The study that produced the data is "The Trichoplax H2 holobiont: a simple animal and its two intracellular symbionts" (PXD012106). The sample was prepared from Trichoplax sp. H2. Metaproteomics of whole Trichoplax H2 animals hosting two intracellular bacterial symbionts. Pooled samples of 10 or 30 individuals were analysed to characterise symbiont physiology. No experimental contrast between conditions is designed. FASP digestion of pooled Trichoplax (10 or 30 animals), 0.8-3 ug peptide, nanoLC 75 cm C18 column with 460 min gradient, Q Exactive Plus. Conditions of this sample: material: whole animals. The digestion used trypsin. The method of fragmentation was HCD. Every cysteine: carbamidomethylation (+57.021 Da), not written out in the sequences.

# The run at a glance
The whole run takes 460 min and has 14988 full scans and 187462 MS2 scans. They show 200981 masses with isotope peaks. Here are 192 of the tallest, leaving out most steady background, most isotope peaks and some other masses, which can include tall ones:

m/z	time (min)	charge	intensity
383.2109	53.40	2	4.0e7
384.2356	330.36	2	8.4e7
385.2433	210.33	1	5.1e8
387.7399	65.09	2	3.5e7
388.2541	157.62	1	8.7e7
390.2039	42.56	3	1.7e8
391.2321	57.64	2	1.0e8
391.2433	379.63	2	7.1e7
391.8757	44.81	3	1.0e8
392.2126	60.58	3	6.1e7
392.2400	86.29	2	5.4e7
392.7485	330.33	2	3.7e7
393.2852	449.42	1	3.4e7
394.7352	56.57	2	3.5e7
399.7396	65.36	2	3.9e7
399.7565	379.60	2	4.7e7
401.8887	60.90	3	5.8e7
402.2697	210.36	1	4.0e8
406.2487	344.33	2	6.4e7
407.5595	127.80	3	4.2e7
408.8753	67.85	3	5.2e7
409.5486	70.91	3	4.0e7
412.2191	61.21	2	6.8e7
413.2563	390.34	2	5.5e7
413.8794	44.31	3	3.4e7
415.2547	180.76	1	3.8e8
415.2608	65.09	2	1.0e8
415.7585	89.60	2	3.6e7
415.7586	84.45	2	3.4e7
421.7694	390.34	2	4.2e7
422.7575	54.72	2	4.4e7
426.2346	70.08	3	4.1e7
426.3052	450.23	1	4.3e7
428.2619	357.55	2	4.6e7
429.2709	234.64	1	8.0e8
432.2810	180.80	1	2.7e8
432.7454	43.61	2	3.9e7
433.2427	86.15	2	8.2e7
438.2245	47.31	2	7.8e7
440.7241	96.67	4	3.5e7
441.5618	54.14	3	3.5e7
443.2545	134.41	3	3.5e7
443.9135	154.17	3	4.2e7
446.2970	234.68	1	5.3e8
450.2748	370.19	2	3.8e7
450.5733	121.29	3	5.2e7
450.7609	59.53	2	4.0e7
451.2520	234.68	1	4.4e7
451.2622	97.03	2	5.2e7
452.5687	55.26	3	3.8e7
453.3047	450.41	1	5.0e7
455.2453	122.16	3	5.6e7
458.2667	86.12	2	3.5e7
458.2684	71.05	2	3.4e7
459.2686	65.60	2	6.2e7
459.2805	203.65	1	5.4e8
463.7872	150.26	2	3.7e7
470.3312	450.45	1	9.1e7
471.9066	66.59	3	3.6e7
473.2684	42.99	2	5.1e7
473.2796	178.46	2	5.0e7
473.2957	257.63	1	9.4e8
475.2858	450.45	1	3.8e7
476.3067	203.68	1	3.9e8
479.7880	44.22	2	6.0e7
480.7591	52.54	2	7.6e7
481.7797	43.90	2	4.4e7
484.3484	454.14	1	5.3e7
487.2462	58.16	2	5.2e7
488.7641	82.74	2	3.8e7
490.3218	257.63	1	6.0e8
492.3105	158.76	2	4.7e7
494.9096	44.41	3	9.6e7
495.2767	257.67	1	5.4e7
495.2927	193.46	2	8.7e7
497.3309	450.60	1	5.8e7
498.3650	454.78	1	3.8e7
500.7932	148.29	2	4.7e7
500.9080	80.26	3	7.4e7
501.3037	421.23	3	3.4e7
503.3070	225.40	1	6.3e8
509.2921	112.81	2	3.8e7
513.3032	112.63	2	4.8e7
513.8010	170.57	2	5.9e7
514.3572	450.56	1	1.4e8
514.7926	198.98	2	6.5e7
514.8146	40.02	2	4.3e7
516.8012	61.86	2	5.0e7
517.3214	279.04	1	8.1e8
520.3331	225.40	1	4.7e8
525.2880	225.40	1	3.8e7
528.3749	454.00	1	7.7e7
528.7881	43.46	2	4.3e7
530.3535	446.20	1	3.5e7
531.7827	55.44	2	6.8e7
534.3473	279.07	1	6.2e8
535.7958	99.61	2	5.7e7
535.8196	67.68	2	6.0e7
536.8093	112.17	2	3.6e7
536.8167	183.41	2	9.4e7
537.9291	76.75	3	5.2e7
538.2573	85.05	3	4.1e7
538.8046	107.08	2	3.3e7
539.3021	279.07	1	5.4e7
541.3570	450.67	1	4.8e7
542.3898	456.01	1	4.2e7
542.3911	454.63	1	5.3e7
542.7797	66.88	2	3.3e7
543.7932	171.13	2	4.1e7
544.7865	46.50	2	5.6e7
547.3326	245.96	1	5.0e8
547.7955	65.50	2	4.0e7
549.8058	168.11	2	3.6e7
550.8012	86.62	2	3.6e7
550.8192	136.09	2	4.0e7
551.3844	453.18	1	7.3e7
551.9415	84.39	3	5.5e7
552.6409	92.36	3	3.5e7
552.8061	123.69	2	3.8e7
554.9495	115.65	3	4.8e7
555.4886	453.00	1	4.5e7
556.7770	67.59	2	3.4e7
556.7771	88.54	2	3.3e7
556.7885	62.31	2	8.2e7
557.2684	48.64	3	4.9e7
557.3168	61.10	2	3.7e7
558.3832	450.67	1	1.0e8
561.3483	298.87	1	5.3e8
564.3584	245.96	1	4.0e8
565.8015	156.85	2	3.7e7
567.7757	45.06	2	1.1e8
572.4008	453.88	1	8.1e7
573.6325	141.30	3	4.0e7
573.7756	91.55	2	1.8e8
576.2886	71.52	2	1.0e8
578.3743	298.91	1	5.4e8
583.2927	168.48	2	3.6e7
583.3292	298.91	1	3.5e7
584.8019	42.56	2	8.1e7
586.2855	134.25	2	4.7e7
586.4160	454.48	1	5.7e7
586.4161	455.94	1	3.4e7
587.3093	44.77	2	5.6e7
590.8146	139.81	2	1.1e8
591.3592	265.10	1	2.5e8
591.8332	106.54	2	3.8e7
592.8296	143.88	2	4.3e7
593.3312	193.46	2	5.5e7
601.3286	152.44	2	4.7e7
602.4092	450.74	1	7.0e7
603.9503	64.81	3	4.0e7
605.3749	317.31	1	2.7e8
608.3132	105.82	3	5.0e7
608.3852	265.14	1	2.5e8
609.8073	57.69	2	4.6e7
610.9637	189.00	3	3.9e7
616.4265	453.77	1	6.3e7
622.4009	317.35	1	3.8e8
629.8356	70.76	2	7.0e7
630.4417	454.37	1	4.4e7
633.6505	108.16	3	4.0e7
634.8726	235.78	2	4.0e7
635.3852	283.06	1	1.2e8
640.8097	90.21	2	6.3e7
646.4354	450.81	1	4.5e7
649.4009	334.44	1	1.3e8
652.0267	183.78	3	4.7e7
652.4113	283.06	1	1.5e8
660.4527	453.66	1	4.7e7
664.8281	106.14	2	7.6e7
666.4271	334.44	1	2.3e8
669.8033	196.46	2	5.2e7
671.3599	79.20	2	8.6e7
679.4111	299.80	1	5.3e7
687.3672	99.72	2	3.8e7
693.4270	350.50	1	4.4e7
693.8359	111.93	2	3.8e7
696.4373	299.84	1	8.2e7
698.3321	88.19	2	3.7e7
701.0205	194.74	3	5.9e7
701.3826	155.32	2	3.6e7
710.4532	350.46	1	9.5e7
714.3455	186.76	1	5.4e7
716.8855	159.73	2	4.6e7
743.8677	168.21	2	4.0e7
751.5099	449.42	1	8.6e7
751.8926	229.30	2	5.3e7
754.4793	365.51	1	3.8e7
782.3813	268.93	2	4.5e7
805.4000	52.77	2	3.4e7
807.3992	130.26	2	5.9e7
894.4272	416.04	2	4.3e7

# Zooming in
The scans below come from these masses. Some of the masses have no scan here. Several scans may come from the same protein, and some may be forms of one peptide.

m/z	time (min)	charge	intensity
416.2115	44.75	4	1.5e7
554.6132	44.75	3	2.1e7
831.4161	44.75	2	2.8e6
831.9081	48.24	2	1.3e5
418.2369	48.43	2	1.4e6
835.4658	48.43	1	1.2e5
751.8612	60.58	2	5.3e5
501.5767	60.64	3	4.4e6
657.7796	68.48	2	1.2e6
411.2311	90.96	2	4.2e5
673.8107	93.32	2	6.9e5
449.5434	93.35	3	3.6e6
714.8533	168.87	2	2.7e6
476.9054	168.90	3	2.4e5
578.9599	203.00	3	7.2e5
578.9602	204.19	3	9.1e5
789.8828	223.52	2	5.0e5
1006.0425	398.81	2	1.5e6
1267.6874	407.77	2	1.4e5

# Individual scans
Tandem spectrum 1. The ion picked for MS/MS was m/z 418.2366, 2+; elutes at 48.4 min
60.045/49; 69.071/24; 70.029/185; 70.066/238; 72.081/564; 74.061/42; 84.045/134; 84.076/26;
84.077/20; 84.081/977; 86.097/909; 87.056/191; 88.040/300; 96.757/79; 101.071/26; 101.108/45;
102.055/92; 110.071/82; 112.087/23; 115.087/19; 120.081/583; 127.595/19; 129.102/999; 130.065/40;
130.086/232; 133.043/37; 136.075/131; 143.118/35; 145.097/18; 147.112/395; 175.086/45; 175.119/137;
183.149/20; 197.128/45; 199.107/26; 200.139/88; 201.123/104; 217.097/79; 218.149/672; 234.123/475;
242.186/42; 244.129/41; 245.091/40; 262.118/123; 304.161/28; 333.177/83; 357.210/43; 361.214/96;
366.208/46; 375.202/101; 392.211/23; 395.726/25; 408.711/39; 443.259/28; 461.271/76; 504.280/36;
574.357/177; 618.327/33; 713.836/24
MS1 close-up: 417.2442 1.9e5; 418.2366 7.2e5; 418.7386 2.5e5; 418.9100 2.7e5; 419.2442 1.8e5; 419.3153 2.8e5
Peak labels:
| m/z | ion |
|---|---|
| 84.081 | immonium K-NH3 |
| 86.097 | immonium L/I |
| 87.056 | a1 |
| 88.040 | immonium D |
| 101.108 | immonium K |
| 120.081 | immonium F |
| 129.102 | y1-H2O |
| 130.086 | y1-NH3 |
| 147.112 | y1 |
| 200.139 | y2-H2O |
| 201.123 | y2-NH3 |
| 218.149 | y2 |
| 234.123 | a2 |
| 242.186 | LK internal |
| 244.129 | KD internal |
| 245.091 | b2-NH3 |
| 262.118 | b2 |
| 333.177 | y3 |
| 357.210 | LKD internal |
| 361.214 | y6++ |
| 375.202 | b3 |
| 443.259 | y4-H2O |
| 461.271 | y4 |
| 504.280 | FLKD internal |
| 574.357 | y5 |
| 618.327 | b5 |
Best candidate: NFLKDAK, probability 99%
Protein: Clathrin heavy chain (TRIADDRAFT_51044, B3SAN9, Trichoplax adhaerens)

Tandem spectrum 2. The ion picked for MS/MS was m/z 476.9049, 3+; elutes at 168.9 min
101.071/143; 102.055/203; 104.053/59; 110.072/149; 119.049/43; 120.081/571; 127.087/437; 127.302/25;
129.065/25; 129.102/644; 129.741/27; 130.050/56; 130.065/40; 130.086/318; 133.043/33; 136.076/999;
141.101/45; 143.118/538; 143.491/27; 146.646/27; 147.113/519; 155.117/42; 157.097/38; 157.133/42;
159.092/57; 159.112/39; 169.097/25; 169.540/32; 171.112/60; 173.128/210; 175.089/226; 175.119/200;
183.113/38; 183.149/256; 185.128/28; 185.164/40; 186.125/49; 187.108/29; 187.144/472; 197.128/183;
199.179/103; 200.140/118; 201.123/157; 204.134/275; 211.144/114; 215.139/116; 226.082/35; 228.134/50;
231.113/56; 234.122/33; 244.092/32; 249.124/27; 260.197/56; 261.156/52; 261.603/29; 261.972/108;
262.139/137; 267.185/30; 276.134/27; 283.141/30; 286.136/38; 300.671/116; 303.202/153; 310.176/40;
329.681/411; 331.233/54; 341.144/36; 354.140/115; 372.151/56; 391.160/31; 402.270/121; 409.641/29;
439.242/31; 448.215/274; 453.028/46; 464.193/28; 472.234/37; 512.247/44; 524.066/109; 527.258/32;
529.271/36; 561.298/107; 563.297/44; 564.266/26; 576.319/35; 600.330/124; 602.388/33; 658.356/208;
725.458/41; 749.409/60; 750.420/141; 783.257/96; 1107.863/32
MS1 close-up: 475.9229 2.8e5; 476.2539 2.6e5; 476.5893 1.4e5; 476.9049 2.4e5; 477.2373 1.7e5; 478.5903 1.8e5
Peak labels:
| m/z | ion |
|---|---|
| 101.071 | immonium Q |
| 102.055 | a1 |
| 129.102 | y1-H2O |
| 130.086 | y1-NH3 |
| 136.076 | immonium Y |
| 147.113 | y1 |
| 186.125 | y2-H2O |
| 187.108 | y2-NH3 |
| 204.134 | y2 |
| 226.082 | b2-H2O |
| 244.092 | b2 |
| 303.202 | y3 |
| 354.140 | b3-H2O |
| 372.151 | b3 |
| 402.270 | y4 |
| 602.388 | y6 |
Best candidate: ENQYYESLVVGK, probability 99%
Protein: Clathrin heavy chain (TRIADDRAFT_51044, B3SAN9, Trichoplax adhaerens)

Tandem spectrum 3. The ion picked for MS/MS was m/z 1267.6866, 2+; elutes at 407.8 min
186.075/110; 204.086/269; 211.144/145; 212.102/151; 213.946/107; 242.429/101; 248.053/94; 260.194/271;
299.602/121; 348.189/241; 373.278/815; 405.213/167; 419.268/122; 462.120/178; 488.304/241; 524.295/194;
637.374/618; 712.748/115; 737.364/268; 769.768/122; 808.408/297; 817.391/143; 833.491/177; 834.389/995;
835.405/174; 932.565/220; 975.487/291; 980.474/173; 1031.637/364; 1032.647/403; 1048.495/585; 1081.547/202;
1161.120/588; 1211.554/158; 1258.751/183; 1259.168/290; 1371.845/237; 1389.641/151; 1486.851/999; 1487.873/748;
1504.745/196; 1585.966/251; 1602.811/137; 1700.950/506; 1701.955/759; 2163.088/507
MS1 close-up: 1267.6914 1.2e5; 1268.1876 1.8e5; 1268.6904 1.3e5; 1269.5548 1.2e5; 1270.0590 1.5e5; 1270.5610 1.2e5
Peak labels:
| m/z | ion |
|---|---|
| 211.144 | LP internal |
| 212.102 | NP internal |
| 260.194 | y2 |
| 373.278 | y3 |
| 488.304 | y4 |
| 524.295 | b5 |
| 637.374 | b6 |
| 817.391 | y7-NH3 |
| 833.491 | b8 |
| 834.389 | y7 |
| 932.565 | b9 |
| 1031.637 | b10 |
| 1032.647 | b10 13C |
| 1048.495 | y9 |
| 1081.547 | b21++ |
| 1161.120 | y22++ |
| 1258.751 | b13 |
| 1259.168 | parent-NH3++ |
| 1371.845 | b14 |
| 1486.851 | b15 |
| 1585.966 | b16 |
| 1602.811 | y15 |
| 1700.950 | b17 |
| 1701.955 | b17 13C |
Best candidate: VNPGRLPVVVGGLLDVDCGEDIIK, probability 99%
Protein: Clathrin heavy chain (TRIADDRAFT_51044, B3SAN9, Trichoplax adhaerens)

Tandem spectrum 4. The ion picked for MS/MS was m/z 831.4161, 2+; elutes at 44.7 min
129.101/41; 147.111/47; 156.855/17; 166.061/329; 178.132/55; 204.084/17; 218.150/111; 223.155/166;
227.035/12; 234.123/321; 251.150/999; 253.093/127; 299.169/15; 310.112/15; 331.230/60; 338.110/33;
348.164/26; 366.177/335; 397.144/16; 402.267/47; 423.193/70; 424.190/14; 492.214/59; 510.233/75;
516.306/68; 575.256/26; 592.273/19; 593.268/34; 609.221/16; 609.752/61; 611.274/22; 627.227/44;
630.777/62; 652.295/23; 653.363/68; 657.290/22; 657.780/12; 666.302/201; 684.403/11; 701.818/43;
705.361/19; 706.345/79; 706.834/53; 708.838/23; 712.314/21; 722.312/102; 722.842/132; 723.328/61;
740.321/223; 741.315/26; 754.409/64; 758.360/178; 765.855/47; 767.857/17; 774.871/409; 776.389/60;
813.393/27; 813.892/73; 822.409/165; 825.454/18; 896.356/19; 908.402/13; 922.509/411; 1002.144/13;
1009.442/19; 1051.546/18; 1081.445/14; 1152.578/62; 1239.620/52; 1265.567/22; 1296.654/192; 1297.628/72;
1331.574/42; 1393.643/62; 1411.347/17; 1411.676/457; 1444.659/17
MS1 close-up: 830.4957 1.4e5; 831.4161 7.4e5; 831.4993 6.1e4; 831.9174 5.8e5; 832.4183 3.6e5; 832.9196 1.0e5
Peak labels:
| m/z | ion |
|---|---|
| 129.101 | y1-H2O |
| 147.111 | y1 |
| 218.150 | y2 |
| 223.155 | a2 |
| 251.150 | b2 |
| 253.093 | HD internal |
| 299.169 | NAL internal |
| 310.112 | HDG internal |
| 331.230 | y3 |
| 348.164 | b3-H2O |
| 366.177 | b3 |
| 397.144 | HDGS internal |
| 402.267 | y4 |
| 423.193 | b4 |
| 424.190 | ATHN internal |
| 492.214 | b5-H2O |
| 510.233 | b5 |
| 516.306 | y5 |
| 593.268 | b6-H2O |
| 611.274 | b6 |
| 630.777 | b12++ |
| 653.363 | y6 |
| 657.290 | b13-H2O++ |
| 657.780 | b13-NH3++ |
| 666.302 | b13++ |
| 706.345 | y14++ |
| 722.312 | b7-H2O |
| 722.842 | b14++ |
| 740.321 | b7 |
| 754.409 | y7 |
| 758.360 | b15++ |
| 765.855 | y15-H2O++ |
| 774.871 | y15++ |
| 822.409 | parent-H2O++ |
| 825.454 | y8 |
| 908.402 | b9 |
| 922.509 | y9 |
| 1009.442 | b10 |
| 1051.546 | y10 |
| 1152.578 | y11 |
| 1239.620 | y12 |
| 1296.654 | y13 |
| 1331.574 | b13 |
| 1393.643 | y14-H2O |
| 1411.676 | y14 |
| 1444.659 | b14 |
Best candidate: IHDGSTEPATHNALAK, probability 99%
Protein: Clathrin heavy chain (TRIADDRAFT_51044, B3SAN9, Trichoplax adhaerens)

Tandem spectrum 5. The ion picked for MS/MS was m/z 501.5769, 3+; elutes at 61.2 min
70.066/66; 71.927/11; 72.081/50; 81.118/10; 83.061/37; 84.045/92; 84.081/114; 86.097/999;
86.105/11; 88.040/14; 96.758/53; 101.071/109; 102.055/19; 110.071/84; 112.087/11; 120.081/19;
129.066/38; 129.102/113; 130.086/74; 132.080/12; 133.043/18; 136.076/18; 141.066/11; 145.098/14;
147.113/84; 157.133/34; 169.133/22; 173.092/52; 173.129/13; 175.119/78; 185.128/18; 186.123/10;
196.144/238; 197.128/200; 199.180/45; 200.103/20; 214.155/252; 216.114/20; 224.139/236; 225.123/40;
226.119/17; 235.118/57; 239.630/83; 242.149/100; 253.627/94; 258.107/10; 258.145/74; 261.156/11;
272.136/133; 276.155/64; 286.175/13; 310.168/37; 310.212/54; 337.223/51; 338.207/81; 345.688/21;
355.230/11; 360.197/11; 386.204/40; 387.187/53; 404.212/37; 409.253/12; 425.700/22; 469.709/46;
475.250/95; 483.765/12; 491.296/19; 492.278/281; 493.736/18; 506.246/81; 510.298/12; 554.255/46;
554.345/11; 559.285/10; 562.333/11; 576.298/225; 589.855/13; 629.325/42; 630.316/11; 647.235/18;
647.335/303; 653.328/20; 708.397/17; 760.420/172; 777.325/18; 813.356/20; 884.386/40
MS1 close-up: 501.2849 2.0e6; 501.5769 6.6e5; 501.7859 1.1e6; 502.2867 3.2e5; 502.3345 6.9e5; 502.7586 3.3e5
Peak labels:
| m/z | ion |
|---|---|
| 70.066 | immonium P |
| 72.081 | immonium V |
| 84.045 | immonium E-H2O |
| 86.097 | immonium L/I |
| 88.040 | immonium D |
| 102.055 | immonium E |
| 110.071 | immonium H |
| 112.087 | immonium R-NH3 |
| 133.043 | immonium C(cam) |
| 136.076 | immonium Y |
| 175.119 | y1 |
| 253.627 | b4++ |
| 272.136 | b2 |
| 310.168 | b5++ |
| 345.688 | b6++ |
| 425.700 | b7++ |
| 506.246 | b4 |
| 554.255 | y4 |
| 653.328 | y5 |
| 813.356 | y6 |
| 884.386 | y7 |
Best candidate: RDPHLACVSYER, probability 99%
Protein: Clathrin heavy chain (TRIADDRAFT_51044, B3SAN9, Trichoplax adhaerens)
Further peaks fit a co-eluting peptide: QLIATAQEK (2+), giving y1 147.113, b2 242.149, y2 276.155, y3 404.212, y4 475.250, y5 576.298, y6 647.335, y7 760.420

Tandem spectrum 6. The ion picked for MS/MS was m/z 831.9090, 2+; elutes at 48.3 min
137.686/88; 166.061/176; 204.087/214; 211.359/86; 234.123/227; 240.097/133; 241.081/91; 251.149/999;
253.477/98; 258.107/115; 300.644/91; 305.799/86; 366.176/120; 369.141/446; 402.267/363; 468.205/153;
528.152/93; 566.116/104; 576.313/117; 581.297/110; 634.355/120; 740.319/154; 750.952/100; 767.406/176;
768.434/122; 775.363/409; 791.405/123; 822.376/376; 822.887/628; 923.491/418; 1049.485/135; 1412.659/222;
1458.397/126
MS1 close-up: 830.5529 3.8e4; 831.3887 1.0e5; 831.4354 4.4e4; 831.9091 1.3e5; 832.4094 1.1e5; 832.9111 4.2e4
Relative to scan 4, this peptide measures about 0.99 Da heavier. Shared peaks include scan 4's b2, b3, b7 and y4. Moved by the same mass, divided by the ion's charge: that scan's y9 to 923.491, y14 to 1412.659, y15++ to 775.363.
Peak labels:
| m/z | ion |
|---|---|
| 251.149 | b2 |
| 366.176 | b3 |
| 402.267 | y4 |
| 740.319 | b7 |
| 775.363 | y15++ |
| 923.491 | y9 |
| 1412.659 | y14 |
Best candidate: IHDGSTEPATHN[Deamidated]ALAK, probability 80% / anything else, probability 20%
Protein: Clathrin heavy chain (TRIADDRAFT_51044, B3SAN9, Trichoplax adhaerens), if the peptide is right

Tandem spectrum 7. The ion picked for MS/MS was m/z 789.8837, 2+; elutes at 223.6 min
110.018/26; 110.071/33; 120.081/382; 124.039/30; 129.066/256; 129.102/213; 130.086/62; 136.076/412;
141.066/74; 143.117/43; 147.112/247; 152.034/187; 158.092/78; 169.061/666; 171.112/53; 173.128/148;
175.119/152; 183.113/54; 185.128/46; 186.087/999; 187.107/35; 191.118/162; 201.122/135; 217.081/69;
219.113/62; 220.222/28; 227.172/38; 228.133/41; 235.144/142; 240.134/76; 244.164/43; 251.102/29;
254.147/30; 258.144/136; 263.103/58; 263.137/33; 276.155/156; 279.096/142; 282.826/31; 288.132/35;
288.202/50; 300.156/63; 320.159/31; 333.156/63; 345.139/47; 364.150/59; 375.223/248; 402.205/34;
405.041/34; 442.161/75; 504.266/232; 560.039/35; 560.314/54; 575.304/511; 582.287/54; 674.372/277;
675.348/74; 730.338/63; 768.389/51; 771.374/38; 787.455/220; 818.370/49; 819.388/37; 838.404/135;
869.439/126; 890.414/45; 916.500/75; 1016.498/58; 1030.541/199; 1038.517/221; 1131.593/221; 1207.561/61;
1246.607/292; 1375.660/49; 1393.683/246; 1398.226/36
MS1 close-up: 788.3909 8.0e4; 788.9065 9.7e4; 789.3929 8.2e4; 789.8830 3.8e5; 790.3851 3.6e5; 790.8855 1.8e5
Peak labels:
| m/z | ion |
|---|---|
| 120.081 | immonium F |
| 129.102 | y1-H2O |
| 130.086 | y1-NH3 |
| 143.117 | VA-CO internal |
| 147.112 | y1 |
| 158.092 | a2 |
| 169.061 | b2-NH3 |
| 171.112 | VA internal |
| 186.087 | b2 |
| 217.081 | DT internal |
| 258.144 | y2-H2O |
| 263.103 | FD internal |
| 276.155 | y2 |
| 300.156 | VAE internal |
| 333.156 | b3 |
| 345.139 | TNE internal |
| 364.150 | FDT internal |
| 375.223 | y3 |
| 504.266 | y4 |
| 575.304 | y5 |
| 674.372 | y6 |
| 787.455 | y7 |
| 916.500 | y8 |
| 1030.541 | y9 |
| 1131.593 | y10 |
| 1246.607 | y11 |
| 1393.683 | y12 |
Best candidate: GQFDTNELVAEVEK, probability 99%
Protein: Clathrin heavy chain (TRIADDRAFT_51044, B3SAN9, Trichoplax adhaerens)

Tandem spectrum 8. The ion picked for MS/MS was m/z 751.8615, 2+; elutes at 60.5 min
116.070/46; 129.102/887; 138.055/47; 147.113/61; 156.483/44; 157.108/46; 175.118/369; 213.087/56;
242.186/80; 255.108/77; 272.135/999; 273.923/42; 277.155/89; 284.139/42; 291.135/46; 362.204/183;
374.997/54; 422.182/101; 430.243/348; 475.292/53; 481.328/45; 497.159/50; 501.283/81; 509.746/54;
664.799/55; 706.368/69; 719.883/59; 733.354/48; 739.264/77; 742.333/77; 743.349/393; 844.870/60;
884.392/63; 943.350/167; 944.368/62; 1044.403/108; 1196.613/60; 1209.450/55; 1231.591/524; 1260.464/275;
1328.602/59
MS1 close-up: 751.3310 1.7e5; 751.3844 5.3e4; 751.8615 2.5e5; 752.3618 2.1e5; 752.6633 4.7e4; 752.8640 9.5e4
Same neutral mass as scan 5, in a different charge state. Shared peaks include scan 5's b2, y1 and y7.
Peak labels:
| m/z | ion |
|---|---|
| 157.108 | y1-H2O |
| 175.118 | y1 |
| 213.087 | DP internal |
| 255.108 | b2-NH3 |
| 272.135 | b2 |
| 509.746 | b9-H2O++ |
| 664.799 | b11++ |
| 743.349 | parent-NH3++ |
| 884.392 | y7 |
| 1231.591 | y10 |
| 1328.602 | b11 |
Best candidate: RDPHLACVSYER, probability 90%
Protein: Clathrin heavy chain (TRIADDRAFT_51044, B3SAN9, Trichoplax adhaerens)

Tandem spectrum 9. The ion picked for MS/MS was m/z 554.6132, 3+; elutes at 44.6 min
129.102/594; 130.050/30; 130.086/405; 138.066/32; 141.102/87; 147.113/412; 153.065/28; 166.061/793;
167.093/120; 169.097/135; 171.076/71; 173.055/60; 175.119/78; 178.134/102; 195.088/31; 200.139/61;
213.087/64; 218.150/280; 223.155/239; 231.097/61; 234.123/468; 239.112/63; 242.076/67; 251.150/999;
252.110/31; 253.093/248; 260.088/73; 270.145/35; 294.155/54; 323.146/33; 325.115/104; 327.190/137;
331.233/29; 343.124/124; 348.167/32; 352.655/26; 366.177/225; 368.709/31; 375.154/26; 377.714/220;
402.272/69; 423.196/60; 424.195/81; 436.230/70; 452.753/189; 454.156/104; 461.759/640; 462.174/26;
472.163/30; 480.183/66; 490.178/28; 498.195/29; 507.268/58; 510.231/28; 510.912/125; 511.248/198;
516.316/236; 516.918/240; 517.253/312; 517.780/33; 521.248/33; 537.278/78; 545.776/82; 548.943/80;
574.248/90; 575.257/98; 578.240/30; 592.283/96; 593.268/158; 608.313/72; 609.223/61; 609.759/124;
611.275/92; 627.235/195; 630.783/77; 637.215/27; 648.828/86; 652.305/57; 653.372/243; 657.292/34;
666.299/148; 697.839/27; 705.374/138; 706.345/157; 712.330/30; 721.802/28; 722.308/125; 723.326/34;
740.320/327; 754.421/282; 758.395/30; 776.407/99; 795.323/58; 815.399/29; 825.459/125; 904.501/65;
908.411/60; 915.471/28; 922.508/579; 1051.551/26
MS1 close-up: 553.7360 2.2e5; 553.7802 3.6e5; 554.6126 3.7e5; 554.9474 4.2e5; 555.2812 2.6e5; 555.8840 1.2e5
Same neutral mass as scan 4, in a different charge state and at about the same time. Shared peaks include scan 4's y4, y5, y6, y7, y8, y9, y10 and y14++.
Peak labels:
| m/z | ion |
|---|---|
| 129.102 | y1-H2O |
| 130.086 | y1-NH3 |
| 141.102 | PA-CO internal |
| 147.113 | y1 |
| 169.097 | PA internal |
| 173.055 | DG internal |
| 200.139 | y2-H2O |
| 213.087 | TE-H2O internal |
| 218.150 | y2 |
| 223.155 | a2 |
| 231.097 | TE internal |
| 239.112 | TH internal |
| 242.076 | DGS-H2O internal |
| 251.150 | b2 |
| 252.110 | HN internal |
| 253.093 | HD internal |
| 260.088 | DGS internal |
| 270.145 | PAT internal |
| 323.146 | HNA internal |
| 327.190 | y6++ |
| 331.233 | y3 |
| 348.167 | b3-H2O |
| 366.177 | b3 |
| 368.709 | y7-H2O++ |
| 375.154 | GSTE internal |
| 377.714 | y7++ |
| 402.272 | y4 |
| 423.196 | b4 |
| 424.195 | ATHN internal |
| 436.230 | HNAL internal |
| 452.753 | y9-H2O++ |
| 461.759 | y9++ |
| 510.231 | b5 |
| 516.316 | y5 |
| 516.918 | y15+++ |
| 517.253 | y15+++ 13C |
| 521.248 | PATHN internal |
| 592.283 | PATHNA internal |
| 593.268 | b6-H2O |
| 611.275 | b6 |
| 630.783 | b12++ |
| 648.828 | y13++ |
| 653.372 | y6 |
| 657.292 | b13-H2O++ |
| 666.299 | b13++ |
| 706.345 | y14++ |
| 712.330 | a7 |
| 722.308 | b7-H2O |
| 740.320 | b7 |
| 754.421 | y7 |
| 825.459 | y8 |
| 904.501 | y9-H2O |
| 908.411 | b9 |
| 922.508 | y9 |
| 1051.551 | y10 |
Best candidate: IHDGSTEPATHNALAK, probability 99%
Protein: Clathrin heavy chain (TRIADDRAFT_51044, B3SAN9, Trichoplax adhaerens)

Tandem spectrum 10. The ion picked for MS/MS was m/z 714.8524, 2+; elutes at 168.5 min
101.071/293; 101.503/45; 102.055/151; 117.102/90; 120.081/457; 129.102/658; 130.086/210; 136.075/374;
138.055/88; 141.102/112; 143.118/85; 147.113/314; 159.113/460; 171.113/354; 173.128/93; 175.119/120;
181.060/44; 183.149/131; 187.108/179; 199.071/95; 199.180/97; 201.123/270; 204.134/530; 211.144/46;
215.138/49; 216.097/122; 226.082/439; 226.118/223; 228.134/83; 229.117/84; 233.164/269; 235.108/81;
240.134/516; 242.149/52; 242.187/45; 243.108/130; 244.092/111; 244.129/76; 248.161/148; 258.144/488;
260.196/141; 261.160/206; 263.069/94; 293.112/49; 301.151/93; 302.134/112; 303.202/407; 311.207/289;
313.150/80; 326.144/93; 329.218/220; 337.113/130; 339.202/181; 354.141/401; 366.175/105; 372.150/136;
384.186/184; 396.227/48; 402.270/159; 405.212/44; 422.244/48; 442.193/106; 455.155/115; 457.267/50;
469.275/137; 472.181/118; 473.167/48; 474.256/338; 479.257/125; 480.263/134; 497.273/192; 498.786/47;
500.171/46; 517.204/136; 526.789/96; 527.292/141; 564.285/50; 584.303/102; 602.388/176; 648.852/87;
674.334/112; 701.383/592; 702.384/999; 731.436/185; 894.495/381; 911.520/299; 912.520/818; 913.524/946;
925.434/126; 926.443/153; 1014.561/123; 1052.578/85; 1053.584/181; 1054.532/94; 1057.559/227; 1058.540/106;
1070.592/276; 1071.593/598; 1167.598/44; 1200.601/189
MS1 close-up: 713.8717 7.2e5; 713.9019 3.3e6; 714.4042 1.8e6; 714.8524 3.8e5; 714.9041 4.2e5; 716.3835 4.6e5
The same neutral mass as scan 2, at another charge and at about the same time. The peaks in common include scan 2's b2, b3, y1, y2, y3, y4 and y6.
Peak labels:
| m/z | ion |
|---|---|
| 101.071 | immonium Q |
| 102.055 | a1 |
| 129.102 | y1-H2O |
| 130.086 | y1-NH3 |
| 136.075 | immonium Y |
| 147.113 | y1 |
| 187.108 | y2-NH3 |
| 204.134 | y2 |
| 216.097 | a2 |
| 226.082 | b2-H2O |
| 244.092 | b2 |
| 303.202 | y3 |
| 354.141 | b3-H2O |
| 372.150 | b3 |
| 402.270 | y4 |
| 517.204 | b4-H2O |
| 584.303 | y10-H2O++ |
| 602.388 | y6 |
| 731.436 | y7 |
| 894.495 | y8 |
| 1057.559 | y9 |
| 1167.598 | y10-H2O |
Best candidate: ENQYYESLVVGK, probability 99%
Protein: Clathrin heavy chain (TRIADDRAFT_51044, B3SAN9, Trichoplax adhaerens)

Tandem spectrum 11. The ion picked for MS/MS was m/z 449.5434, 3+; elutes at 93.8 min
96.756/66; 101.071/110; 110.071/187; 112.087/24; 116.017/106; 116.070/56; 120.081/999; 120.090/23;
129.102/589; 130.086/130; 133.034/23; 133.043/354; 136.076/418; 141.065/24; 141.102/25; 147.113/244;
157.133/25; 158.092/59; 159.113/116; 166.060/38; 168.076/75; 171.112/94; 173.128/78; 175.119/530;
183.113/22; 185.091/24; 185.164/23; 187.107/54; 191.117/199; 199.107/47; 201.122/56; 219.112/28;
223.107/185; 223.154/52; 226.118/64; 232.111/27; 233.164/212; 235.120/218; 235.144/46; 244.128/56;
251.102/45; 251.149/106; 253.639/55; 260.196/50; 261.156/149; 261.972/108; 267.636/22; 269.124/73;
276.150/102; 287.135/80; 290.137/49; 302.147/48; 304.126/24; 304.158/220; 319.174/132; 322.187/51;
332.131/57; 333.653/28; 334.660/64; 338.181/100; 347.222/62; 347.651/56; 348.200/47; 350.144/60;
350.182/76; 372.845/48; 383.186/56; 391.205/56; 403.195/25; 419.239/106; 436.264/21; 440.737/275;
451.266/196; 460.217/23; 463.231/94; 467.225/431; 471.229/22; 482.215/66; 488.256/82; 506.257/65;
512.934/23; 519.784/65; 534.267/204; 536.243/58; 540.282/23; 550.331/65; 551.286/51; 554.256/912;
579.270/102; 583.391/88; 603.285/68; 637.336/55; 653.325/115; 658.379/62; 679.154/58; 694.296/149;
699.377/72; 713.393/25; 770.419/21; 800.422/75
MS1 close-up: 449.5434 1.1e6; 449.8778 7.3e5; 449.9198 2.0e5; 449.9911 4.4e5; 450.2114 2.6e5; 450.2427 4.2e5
Against scan 5, the neutral mass is about 156.10 Da lighter. Recurring here: that scan's y1, y4 and y5. Moved by the same mass, divided by the ion's charge: that scan's b4 to 350.144 (b3 here), b6++ to 267.636 (b5++ here), b7++ to 347.651 (b6++ here).
Peak labels:
| m/z | ion |
|---|---|
| 110.071 | immonium H |
| 112.087 | immonium R-NH3 |
| 133.043 | immonium C(cam) |
| 136.076 | immonium Y |
| 158.092 | y1-NH3 |
| 175.119 | y1 |
| 185.091 | a2 |
| 267.636 | b5++ |
| 287.135 | y2-NH3 |
| 304.158 | y2 |
| 322.187 | HLA internal |
| 332.131 | b3-H2O |
| 347.651 | b6++ |
| 348.200 | PHL internal |
| 350.144 | b3 |
| 419.239 | PHLA internal |
| 463.231 | b4 |
| 467.225 | y3 |
| 482.215 | HLAC internal |
| 534.267 | b5 |
| 536.243 | y4-H2O |
| 554.256 | y4 |
| 579.270 | PHLAC internal |
| 653.325 | y5 |
| 694.296 | b6 |
Best candidate: DPHLACVSYER, probability 99%
Protein: Clathrin heavy chain (TRIADDRAFT_51044, B3SAN9, Trichoplax adhaerens)

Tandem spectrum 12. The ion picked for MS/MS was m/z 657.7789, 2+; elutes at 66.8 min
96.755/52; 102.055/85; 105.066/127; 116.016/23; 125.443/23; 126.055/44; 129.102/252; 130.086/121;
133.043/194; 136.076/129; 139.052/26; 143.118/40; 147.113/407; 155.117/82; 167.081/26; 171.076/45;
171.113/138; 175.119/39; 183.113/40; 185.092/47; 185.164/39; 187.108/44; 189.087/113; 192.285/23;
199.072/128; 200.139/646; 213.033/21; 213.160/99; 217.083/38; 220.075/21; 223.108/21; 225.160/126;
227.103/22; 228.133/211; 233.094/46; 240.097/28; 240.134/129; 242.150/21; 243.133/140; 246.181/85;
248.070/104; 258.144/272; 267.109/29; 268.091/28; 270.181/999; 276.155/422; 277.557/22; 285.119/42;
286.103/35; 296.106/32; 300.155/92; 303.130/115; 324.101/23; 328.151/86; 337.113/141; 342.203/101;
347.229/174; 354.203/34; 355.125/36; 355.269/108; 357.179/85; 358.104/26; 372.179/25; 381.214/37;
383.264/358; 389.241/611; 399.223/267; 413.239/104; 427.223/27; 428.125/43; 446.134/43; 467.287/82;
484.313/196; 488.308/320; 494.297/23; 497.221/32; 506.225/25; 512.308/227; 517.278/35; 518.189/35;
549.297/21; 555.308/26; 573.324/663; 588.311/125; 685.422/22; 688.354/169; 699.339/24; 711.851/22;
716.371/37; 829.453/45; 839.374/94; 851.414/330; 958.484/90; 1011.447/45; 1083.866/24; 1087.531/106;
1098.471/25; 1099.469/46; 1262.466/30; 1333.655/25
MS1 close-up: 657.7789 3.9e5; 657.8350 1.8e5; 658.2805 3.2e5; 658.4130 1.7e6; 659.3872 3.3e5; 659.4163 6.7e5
Peak labels:
| m/z | ion |
|---|---|
| 102.055 | a1 |
| 129.102 | y1-H2O |
| 130.086 | y1-NH3 |
| 133.043 | immonium C(cam) |
| 136.076 | immonium Y |
| 147.113 | y1 |
| 189.087 | a2 |
| 199.072 | b2-H2O |
| 217.083 | b2 |
| 246.181 | y2 |
| 286.103 | b3-H2O |
| 328.151 | PET internal |
| 347.229 | y3 |
| 446.134 | b4-H2O |
| 497.221 | y8-H2O++ |
| 506.225 | y8++ |
| 555.308 | y5-H2O |
| 573.324 | y5 |
| 688.354 | y6 |
| 851.414 | y7 |
| 1011.447 | y8 |
| 1098.471 | y9 |
Best candidate: ESSCYDPETVK, probability 99%
Protein: Clathrin heavy chain (TRIADDRAFT_51044, B3SAN9, Trichoplax adhaerens)

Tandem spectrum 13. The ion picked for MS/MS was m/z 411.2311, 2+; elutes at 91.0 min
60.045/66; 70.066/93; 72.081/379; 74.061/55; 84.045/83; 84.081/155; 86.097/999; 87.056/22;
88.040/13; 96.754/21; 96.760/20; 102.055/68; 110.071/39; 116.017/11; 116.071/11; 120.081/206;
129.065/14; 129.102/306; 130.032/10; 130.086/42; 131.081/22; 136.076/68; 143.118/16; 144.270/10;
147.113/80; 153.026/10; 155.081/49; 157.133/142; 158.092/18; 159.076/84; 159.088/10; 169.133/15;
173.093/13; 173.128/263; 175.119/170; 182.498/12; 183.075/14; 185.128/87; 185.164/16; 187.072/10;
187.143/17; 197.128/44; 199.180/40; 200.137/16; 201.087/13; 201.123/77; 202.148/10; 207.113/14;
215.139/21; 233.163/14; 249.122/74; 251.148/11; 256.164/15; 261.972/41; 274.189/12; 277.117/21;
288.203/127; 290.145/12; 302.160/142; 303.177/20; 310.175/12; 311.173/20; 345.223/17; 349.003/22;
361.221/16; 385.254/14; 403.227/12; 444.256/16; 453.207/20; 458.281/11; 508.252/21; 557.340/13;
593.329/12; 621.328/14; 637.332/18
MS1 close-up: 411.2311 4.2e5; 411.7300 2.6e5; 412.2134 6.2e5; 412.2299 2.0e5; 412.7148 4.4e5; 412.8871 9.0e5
Peak labels:
| m/z | ion |
|---|---|
| 60.045 | a1 |
| 72.081 | immonium V |
| 86.097 | immonium L/I |
| 158.092 | y1-NH3 |
| 173.128 | a2 |
| 175.119 | y1 |
| 201.123 | b2 |
| 274.189 | y2 |
| 311.173 | y5++ |
| 361.221 | y3 |
| 444.256 | y4-CH4SO |
| 508.252 | y4 |
| 557.340 | y5-CH4SO |
| 621.328 | y5 |
Best candidate: SLIM[Oxidation]SVR, probability 95%
Protein: Clathrin heavy chain (TRIADDRAFT_51044, B3SAN9, Trichoplax adhaerens)

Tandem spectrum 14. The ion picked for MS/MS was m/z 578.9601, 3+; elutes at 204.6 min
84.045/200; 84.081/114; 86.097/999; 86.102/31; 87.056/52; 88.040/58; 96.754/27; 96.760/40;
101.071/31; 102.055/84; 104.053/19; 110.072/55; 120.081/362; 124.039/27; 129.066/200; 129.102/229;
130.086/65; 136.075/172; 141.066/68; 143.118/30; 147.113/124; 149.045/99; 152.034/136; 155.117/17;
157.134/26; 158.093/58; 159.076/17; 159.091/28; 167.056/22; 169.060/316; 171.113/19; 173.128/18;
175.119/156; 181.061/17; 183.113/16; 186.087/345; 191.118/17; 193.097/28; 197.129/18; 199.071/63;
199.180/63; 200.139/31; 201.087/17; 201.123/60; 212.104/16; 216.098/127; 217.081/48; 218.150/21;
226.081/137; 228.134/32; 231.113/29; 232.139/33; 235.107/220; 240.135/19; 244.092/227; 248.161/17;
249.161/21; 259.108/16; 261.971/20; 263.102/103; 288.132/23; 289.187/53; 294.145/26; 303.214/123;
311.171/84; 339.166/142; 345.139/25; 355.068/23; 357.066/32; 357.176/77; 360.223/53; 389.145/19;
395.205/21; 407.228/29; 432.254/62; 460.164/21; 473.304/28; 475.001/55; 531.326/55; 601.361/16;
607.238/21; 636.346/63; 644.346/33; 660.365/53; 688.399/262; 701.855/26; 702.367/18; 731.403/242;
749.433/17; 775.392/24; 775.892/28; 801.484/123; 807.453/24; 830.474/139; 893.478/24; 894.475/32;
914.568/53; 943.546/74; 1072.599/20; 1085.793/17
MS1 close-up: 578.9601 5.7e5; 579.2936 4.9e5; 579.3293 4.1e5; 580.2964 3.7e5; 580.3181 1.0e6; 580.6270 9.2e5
Compared with scan 7, the neutral mass is about 156.11 Da heavier. Shared peaks include that scan's b2. Shifted by that mass: that scan's y1 to 303.214 (y2 here), y2 to 432.254 (y3 here), y3 to 531.326 (y4 here), y4 to 660.365 (y5 here), y5 to 731.403 (y6 here).
Peak labels:
| m/z | ion |
|---|---|
| 84.045 | immonium E-H2O |
| 84.081 | immonium K-NH3 |
| 86.097 | immonium L/I |
| 87.056 | immonium N |
| 88.040 | immonium D |
| 101.071 | immonium Q |
| 102.055 | immonium E |
| 120.081 | immonium F |
| 158.093 | a2 |
| 169.060 | b2-NH3 |
| 175.119 | y1 |
| 186.087 | b2 |
| 303.214 | y2 |
| 345.139 | TNE internal |
| 407.228 | y7-NH3++ |
| 432.254 | y3 |
| 460.164 | DTNE internal |
| 531.326 | y4 |
| 644.346 | y11++ |
| 660.365 | y5 |
| 701.855 | y12++ |
| 731.403 | y6 |
| 775.392 | y13++ |
| 775.892 | y13++ 13C |
| 830.474 | y7 |
| 943.546 | y8 |
| 1072.599 | y9 |
Best candidate: GQFDTNELVAEVEKR, probability 99%
Protein: Clathrin heavy chain (TRIADDRAFT_51044, B3SAN9, Trichoplax adhaerens)
Further peaks fit a co-eluting peptide: ENLLSQLAAAK (2+), giving y1 147.113, y2 218.150, b2 244.092, y3 289.187, b3 357.176, y4 360.223, y5 473.304, y6 601.361, y7 688.399, y8 801.484, y9 914.568

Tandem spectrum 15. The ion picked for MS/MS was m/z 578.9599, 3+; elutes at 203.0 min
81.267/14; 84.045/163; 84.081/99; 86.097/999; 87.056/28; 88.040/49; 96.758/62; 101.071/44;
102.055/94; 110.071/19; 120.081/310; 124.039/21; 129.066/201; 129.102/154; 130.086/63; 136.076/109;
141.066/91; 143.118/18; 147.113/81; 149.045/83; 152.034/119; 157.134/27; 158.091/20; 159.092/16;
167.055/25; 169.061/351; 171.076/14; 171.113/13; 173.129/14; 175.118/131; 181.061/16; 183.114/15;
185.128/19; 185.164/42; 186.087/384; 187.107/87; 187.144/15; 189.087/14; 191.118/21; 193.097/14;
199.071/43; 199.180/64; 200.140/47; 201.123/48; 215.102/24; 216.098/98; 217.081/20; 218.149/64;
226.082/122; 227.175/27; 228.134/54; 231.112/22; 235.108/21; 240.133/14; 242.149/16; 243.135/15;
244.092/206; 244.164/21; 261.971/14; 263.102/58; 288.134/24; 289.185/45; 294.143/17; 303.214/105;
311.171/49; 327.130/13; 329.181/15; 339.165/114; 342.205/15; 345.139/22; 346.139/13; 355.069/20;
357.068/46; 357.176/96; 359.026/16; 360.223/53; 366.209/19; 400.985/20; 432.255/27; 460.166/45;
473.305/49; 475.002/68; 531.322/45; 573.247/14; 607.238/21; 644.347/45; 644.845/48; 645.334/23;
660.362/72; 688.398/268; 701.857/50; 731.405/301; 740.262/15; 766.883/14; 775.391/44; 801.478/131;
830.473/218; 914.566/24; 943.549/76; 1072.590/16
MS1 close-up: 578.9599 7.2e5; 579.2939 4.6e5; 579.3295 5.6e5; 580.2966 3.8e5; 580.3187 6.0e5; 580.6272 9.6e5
The same precursor as scan 14, but 2 min earlier. The peaks in common include that scan's y5, y6, y7, y8, y9, y11++, y12++ and y13++.
Peak labels:
| m/z | ion |
|---|---|
| 84.045 | immonium E-H2O |
| 84.081 | immonium K-NH3 |
| 86.097 | immonium L/I |
| 87.056 | immonium N |
| 88.040 | immonium D |
| 101.071 | immonium Q |
| 102.055 | immonium E |
| 120.081 | immonium F |
| 143.118 | VA-CO internal |
| 158.091 | a2 |
| 169.061 | b2-NH3 |
| 171.113 | VA internal |
| 175.118 | y1 |
| 186.087 | b2 |
| 189.087 | DT-CO internal |
| 199.071 | DT-H2O internal |
| 216.098 | TN internal |
| 217.081 | DT internal |
| 235.108 | FD-CO internal |
| 243.135 | EL internal |
| 263.102 | FD internal |
| 303.214 | y2 |
| 327.130 | TNE-H2O internal |
| 345.139 | TNE internal |
| 366.209 | y6++ |
| 432.255 | y3 |
| 460.166 | DTNE internal |
| 531.322 | y4 |
| 644.347 | y11++ |
| 644.845 | y11++ 13C |
| 660.362 | y5 |
| 701.857 | y12++ |
| 731.405 | y6 |
| 766.883 | y13-NH3++ |
| 775.391 | y13++ |
| 830.473 | y7 |
| 943.549 | y8 |
| 1072.590 | y9 |
Best candidate: GQFDTNELVAEVEKR, probability 99%
Protein: Clathrin heavy chain (TRIADDRAFT_51044, B3SAN9, Trichoplax adhaerens)
Further peaks fit a co-eluting peptide: ENLLSQLAAAK (2+), giving y1 147.113, y2 218.149, b2 244.092, y3 289.185, b3 357.176, y4 360.223, y5 473.305, y7 688.398, y8 801.478, y9 914.566

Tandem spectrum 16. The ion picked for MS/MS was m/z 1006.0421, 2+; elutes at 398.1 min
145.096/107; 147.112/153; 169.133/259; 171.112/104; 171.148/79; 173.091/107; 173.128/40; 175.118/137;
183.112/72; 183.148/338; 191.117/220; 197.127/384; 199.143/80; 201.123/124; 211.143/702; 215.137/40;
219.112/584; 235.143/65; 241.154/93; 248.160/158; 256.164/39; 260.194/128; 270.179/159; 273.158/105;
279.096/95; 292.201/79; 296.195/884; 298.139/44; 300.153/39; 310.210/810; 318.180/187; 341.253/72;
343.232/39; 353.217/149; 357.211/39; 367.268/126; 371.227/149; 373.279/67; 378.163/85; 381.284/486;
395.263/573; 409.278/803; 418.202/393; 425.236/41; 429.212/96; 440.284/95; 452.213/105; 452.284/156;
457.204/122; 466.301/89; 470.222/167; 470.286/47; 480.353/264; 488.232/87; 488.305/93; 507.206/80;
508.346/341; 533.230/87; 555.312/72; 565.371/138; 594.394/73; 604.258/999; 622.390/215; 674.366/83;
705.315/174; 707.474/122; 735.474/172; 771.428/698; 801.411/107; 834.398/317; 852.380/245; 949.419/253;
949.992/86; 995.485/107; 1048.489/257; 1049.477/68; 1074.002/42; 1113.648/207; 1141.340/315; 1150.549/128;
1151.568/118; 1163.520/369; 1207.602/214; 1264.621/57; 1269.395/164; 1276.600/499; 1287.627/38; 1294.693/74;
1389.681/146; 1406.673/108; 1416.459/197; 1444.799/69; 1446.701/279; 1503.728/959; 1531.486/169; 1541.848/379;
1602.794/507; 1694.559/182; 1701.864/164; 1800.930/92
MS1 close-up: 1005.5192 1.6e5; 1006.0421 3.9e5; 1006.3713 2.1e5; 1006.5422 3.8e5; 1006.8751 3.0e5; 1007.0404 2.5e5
Against scan 3, this peptide measures about 523.29 Da lighter. Recurring here: scan 3's y2, y3, y4, y7, y9 and y15. Shifted by that mass: that scan's b8 to 310.210 (b3 here), b9 to 409.278 (b4 here), b10 to 508.346 (b5 here), b13 to 735.474 (b8 here).
Peak labels:
| m/z | ion |
|---|---|
| 147.112 | y1 |
| 183.148 | a2 |
| 211.143 | b2 |
| 256.164 | VVG internal |
| 260.194 | y2 |
| 292.201 | b3-H2O |
| 296.195 | PVV internal |
| 310.210 | b3 |
| 373.279 | y3 |
| 381.284 | a4 |
| 395.263 | PVVV internal |
| 409.278 | b4 |
| 452.284 | PVVVG internal |
| 480.353 | a5 |
| 488.305 | y4 |
| 508.346 | b5 |
| 565.371 | b6 |
| 594.394 | a7 |
| 622.390 | b7 |
| 674.366 | y6 |
| 707.474 | a8 |
| 735.474 | b8 |
| 834.398 | y7 |
| 949.419 | y8 |
| 1048.489 | y9 |
| 1163.520 | y10 |
| 1276.600 | y11 |
| 1389.681 | y12 |
| 1446.701 | y13 |
| 1503.728 | y14 |
| 1602.794 | y15 |
| 1701.864 | y16 |
| 1800.930 | y17 |
Best candidate: LPVVVGGLLDVDCGEDIIK, probability 99%
Protein: Clathrin heavy chain (TRIADDRAFT_51044, B3SAN9, Trichoplax adhaerens)

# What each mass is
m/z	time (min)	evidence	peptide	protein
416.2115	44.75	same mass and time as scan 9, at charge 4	IHDGSTEPATHNALAK	Clathrin heavy chain (B3SAN9)
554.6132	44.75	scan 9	IHDGSTEPATHNALAK	Clathrin heavy chain (B3SAN9)
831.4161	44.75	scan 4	IHDGSTEPATHNALAK	Clathrin heavy chain (B3SAN9)
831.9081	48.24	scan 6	IHDGSTEPATHN[Deamidated]ALAK (uncertain)	Clathrin heavy chain (B3SAN9), if the peptide is right
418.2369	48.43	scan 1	NFLKDAK	Clathrin heavy chain (B3SAN9)
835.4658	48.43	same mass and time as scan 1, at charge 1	NFLKDAK	Clathrin heavy chain (B3SAN9)
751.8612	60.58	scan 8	RDPHLACVSYER	Clathrin heavy chain (B3SAN9)
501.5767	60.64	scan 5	RDPHLACVSYER	Clathrin heavy chain (B3SAN9)
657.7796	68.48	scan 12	ESSCYDPETVK	Clathrin heavy chain (B3SAN9)
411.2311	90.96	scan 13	SLIM[Oxidation]SVR	Clathrin heavy chain (B3SAN9)
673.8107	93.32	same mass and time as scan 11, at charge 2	DPHLACVSYER	Clathrin heavy chain (B3SAN9)
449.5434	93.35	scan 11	DPHLACVSYER	Clathrin heavy chain (B3SAN9)
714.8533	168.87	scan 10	ENQYYESLVVGK	Clathrin heavy chain (B3SAN9)
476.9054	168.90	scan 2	ENQYYESLVVGK	Clathrin heavy chain (B3SAN9)
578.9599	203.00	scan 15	GQFDTNELVAEVEKR	Clathrin heavy chain (B3SAN9)
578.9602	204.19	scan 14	GQFDTNELVAEVEKR	Clathrin heavy chain (B3SAN9)
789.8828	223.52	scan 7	GQFDTNELVAEVEK	Clathrin heavy chain (B3SAN9)
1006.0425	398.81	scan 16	LPVVVGGLLDVDCGEDIIK	Clathrin heavy chain (B3SAN9)
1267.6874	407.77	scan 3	VNPGRLPVVVGGLLDVDCGEDIIK	Clathrin heavy chain (B3SAN9)

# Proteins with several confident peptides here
- Scans 1, 2, 3, 4, 5, 7, 8, 9, 10, 11, 12, 13, 14, 15 and 16: 11 peptides of Clathrin heavy chain (TRIADDRAFT_51044, B3SAN9, Trichoplax adhaerens). These scans cover residues 752-769, 809-854, 868-883, 898-909 and 914-925 of its 1690 residues. Scan 6 may belong here too.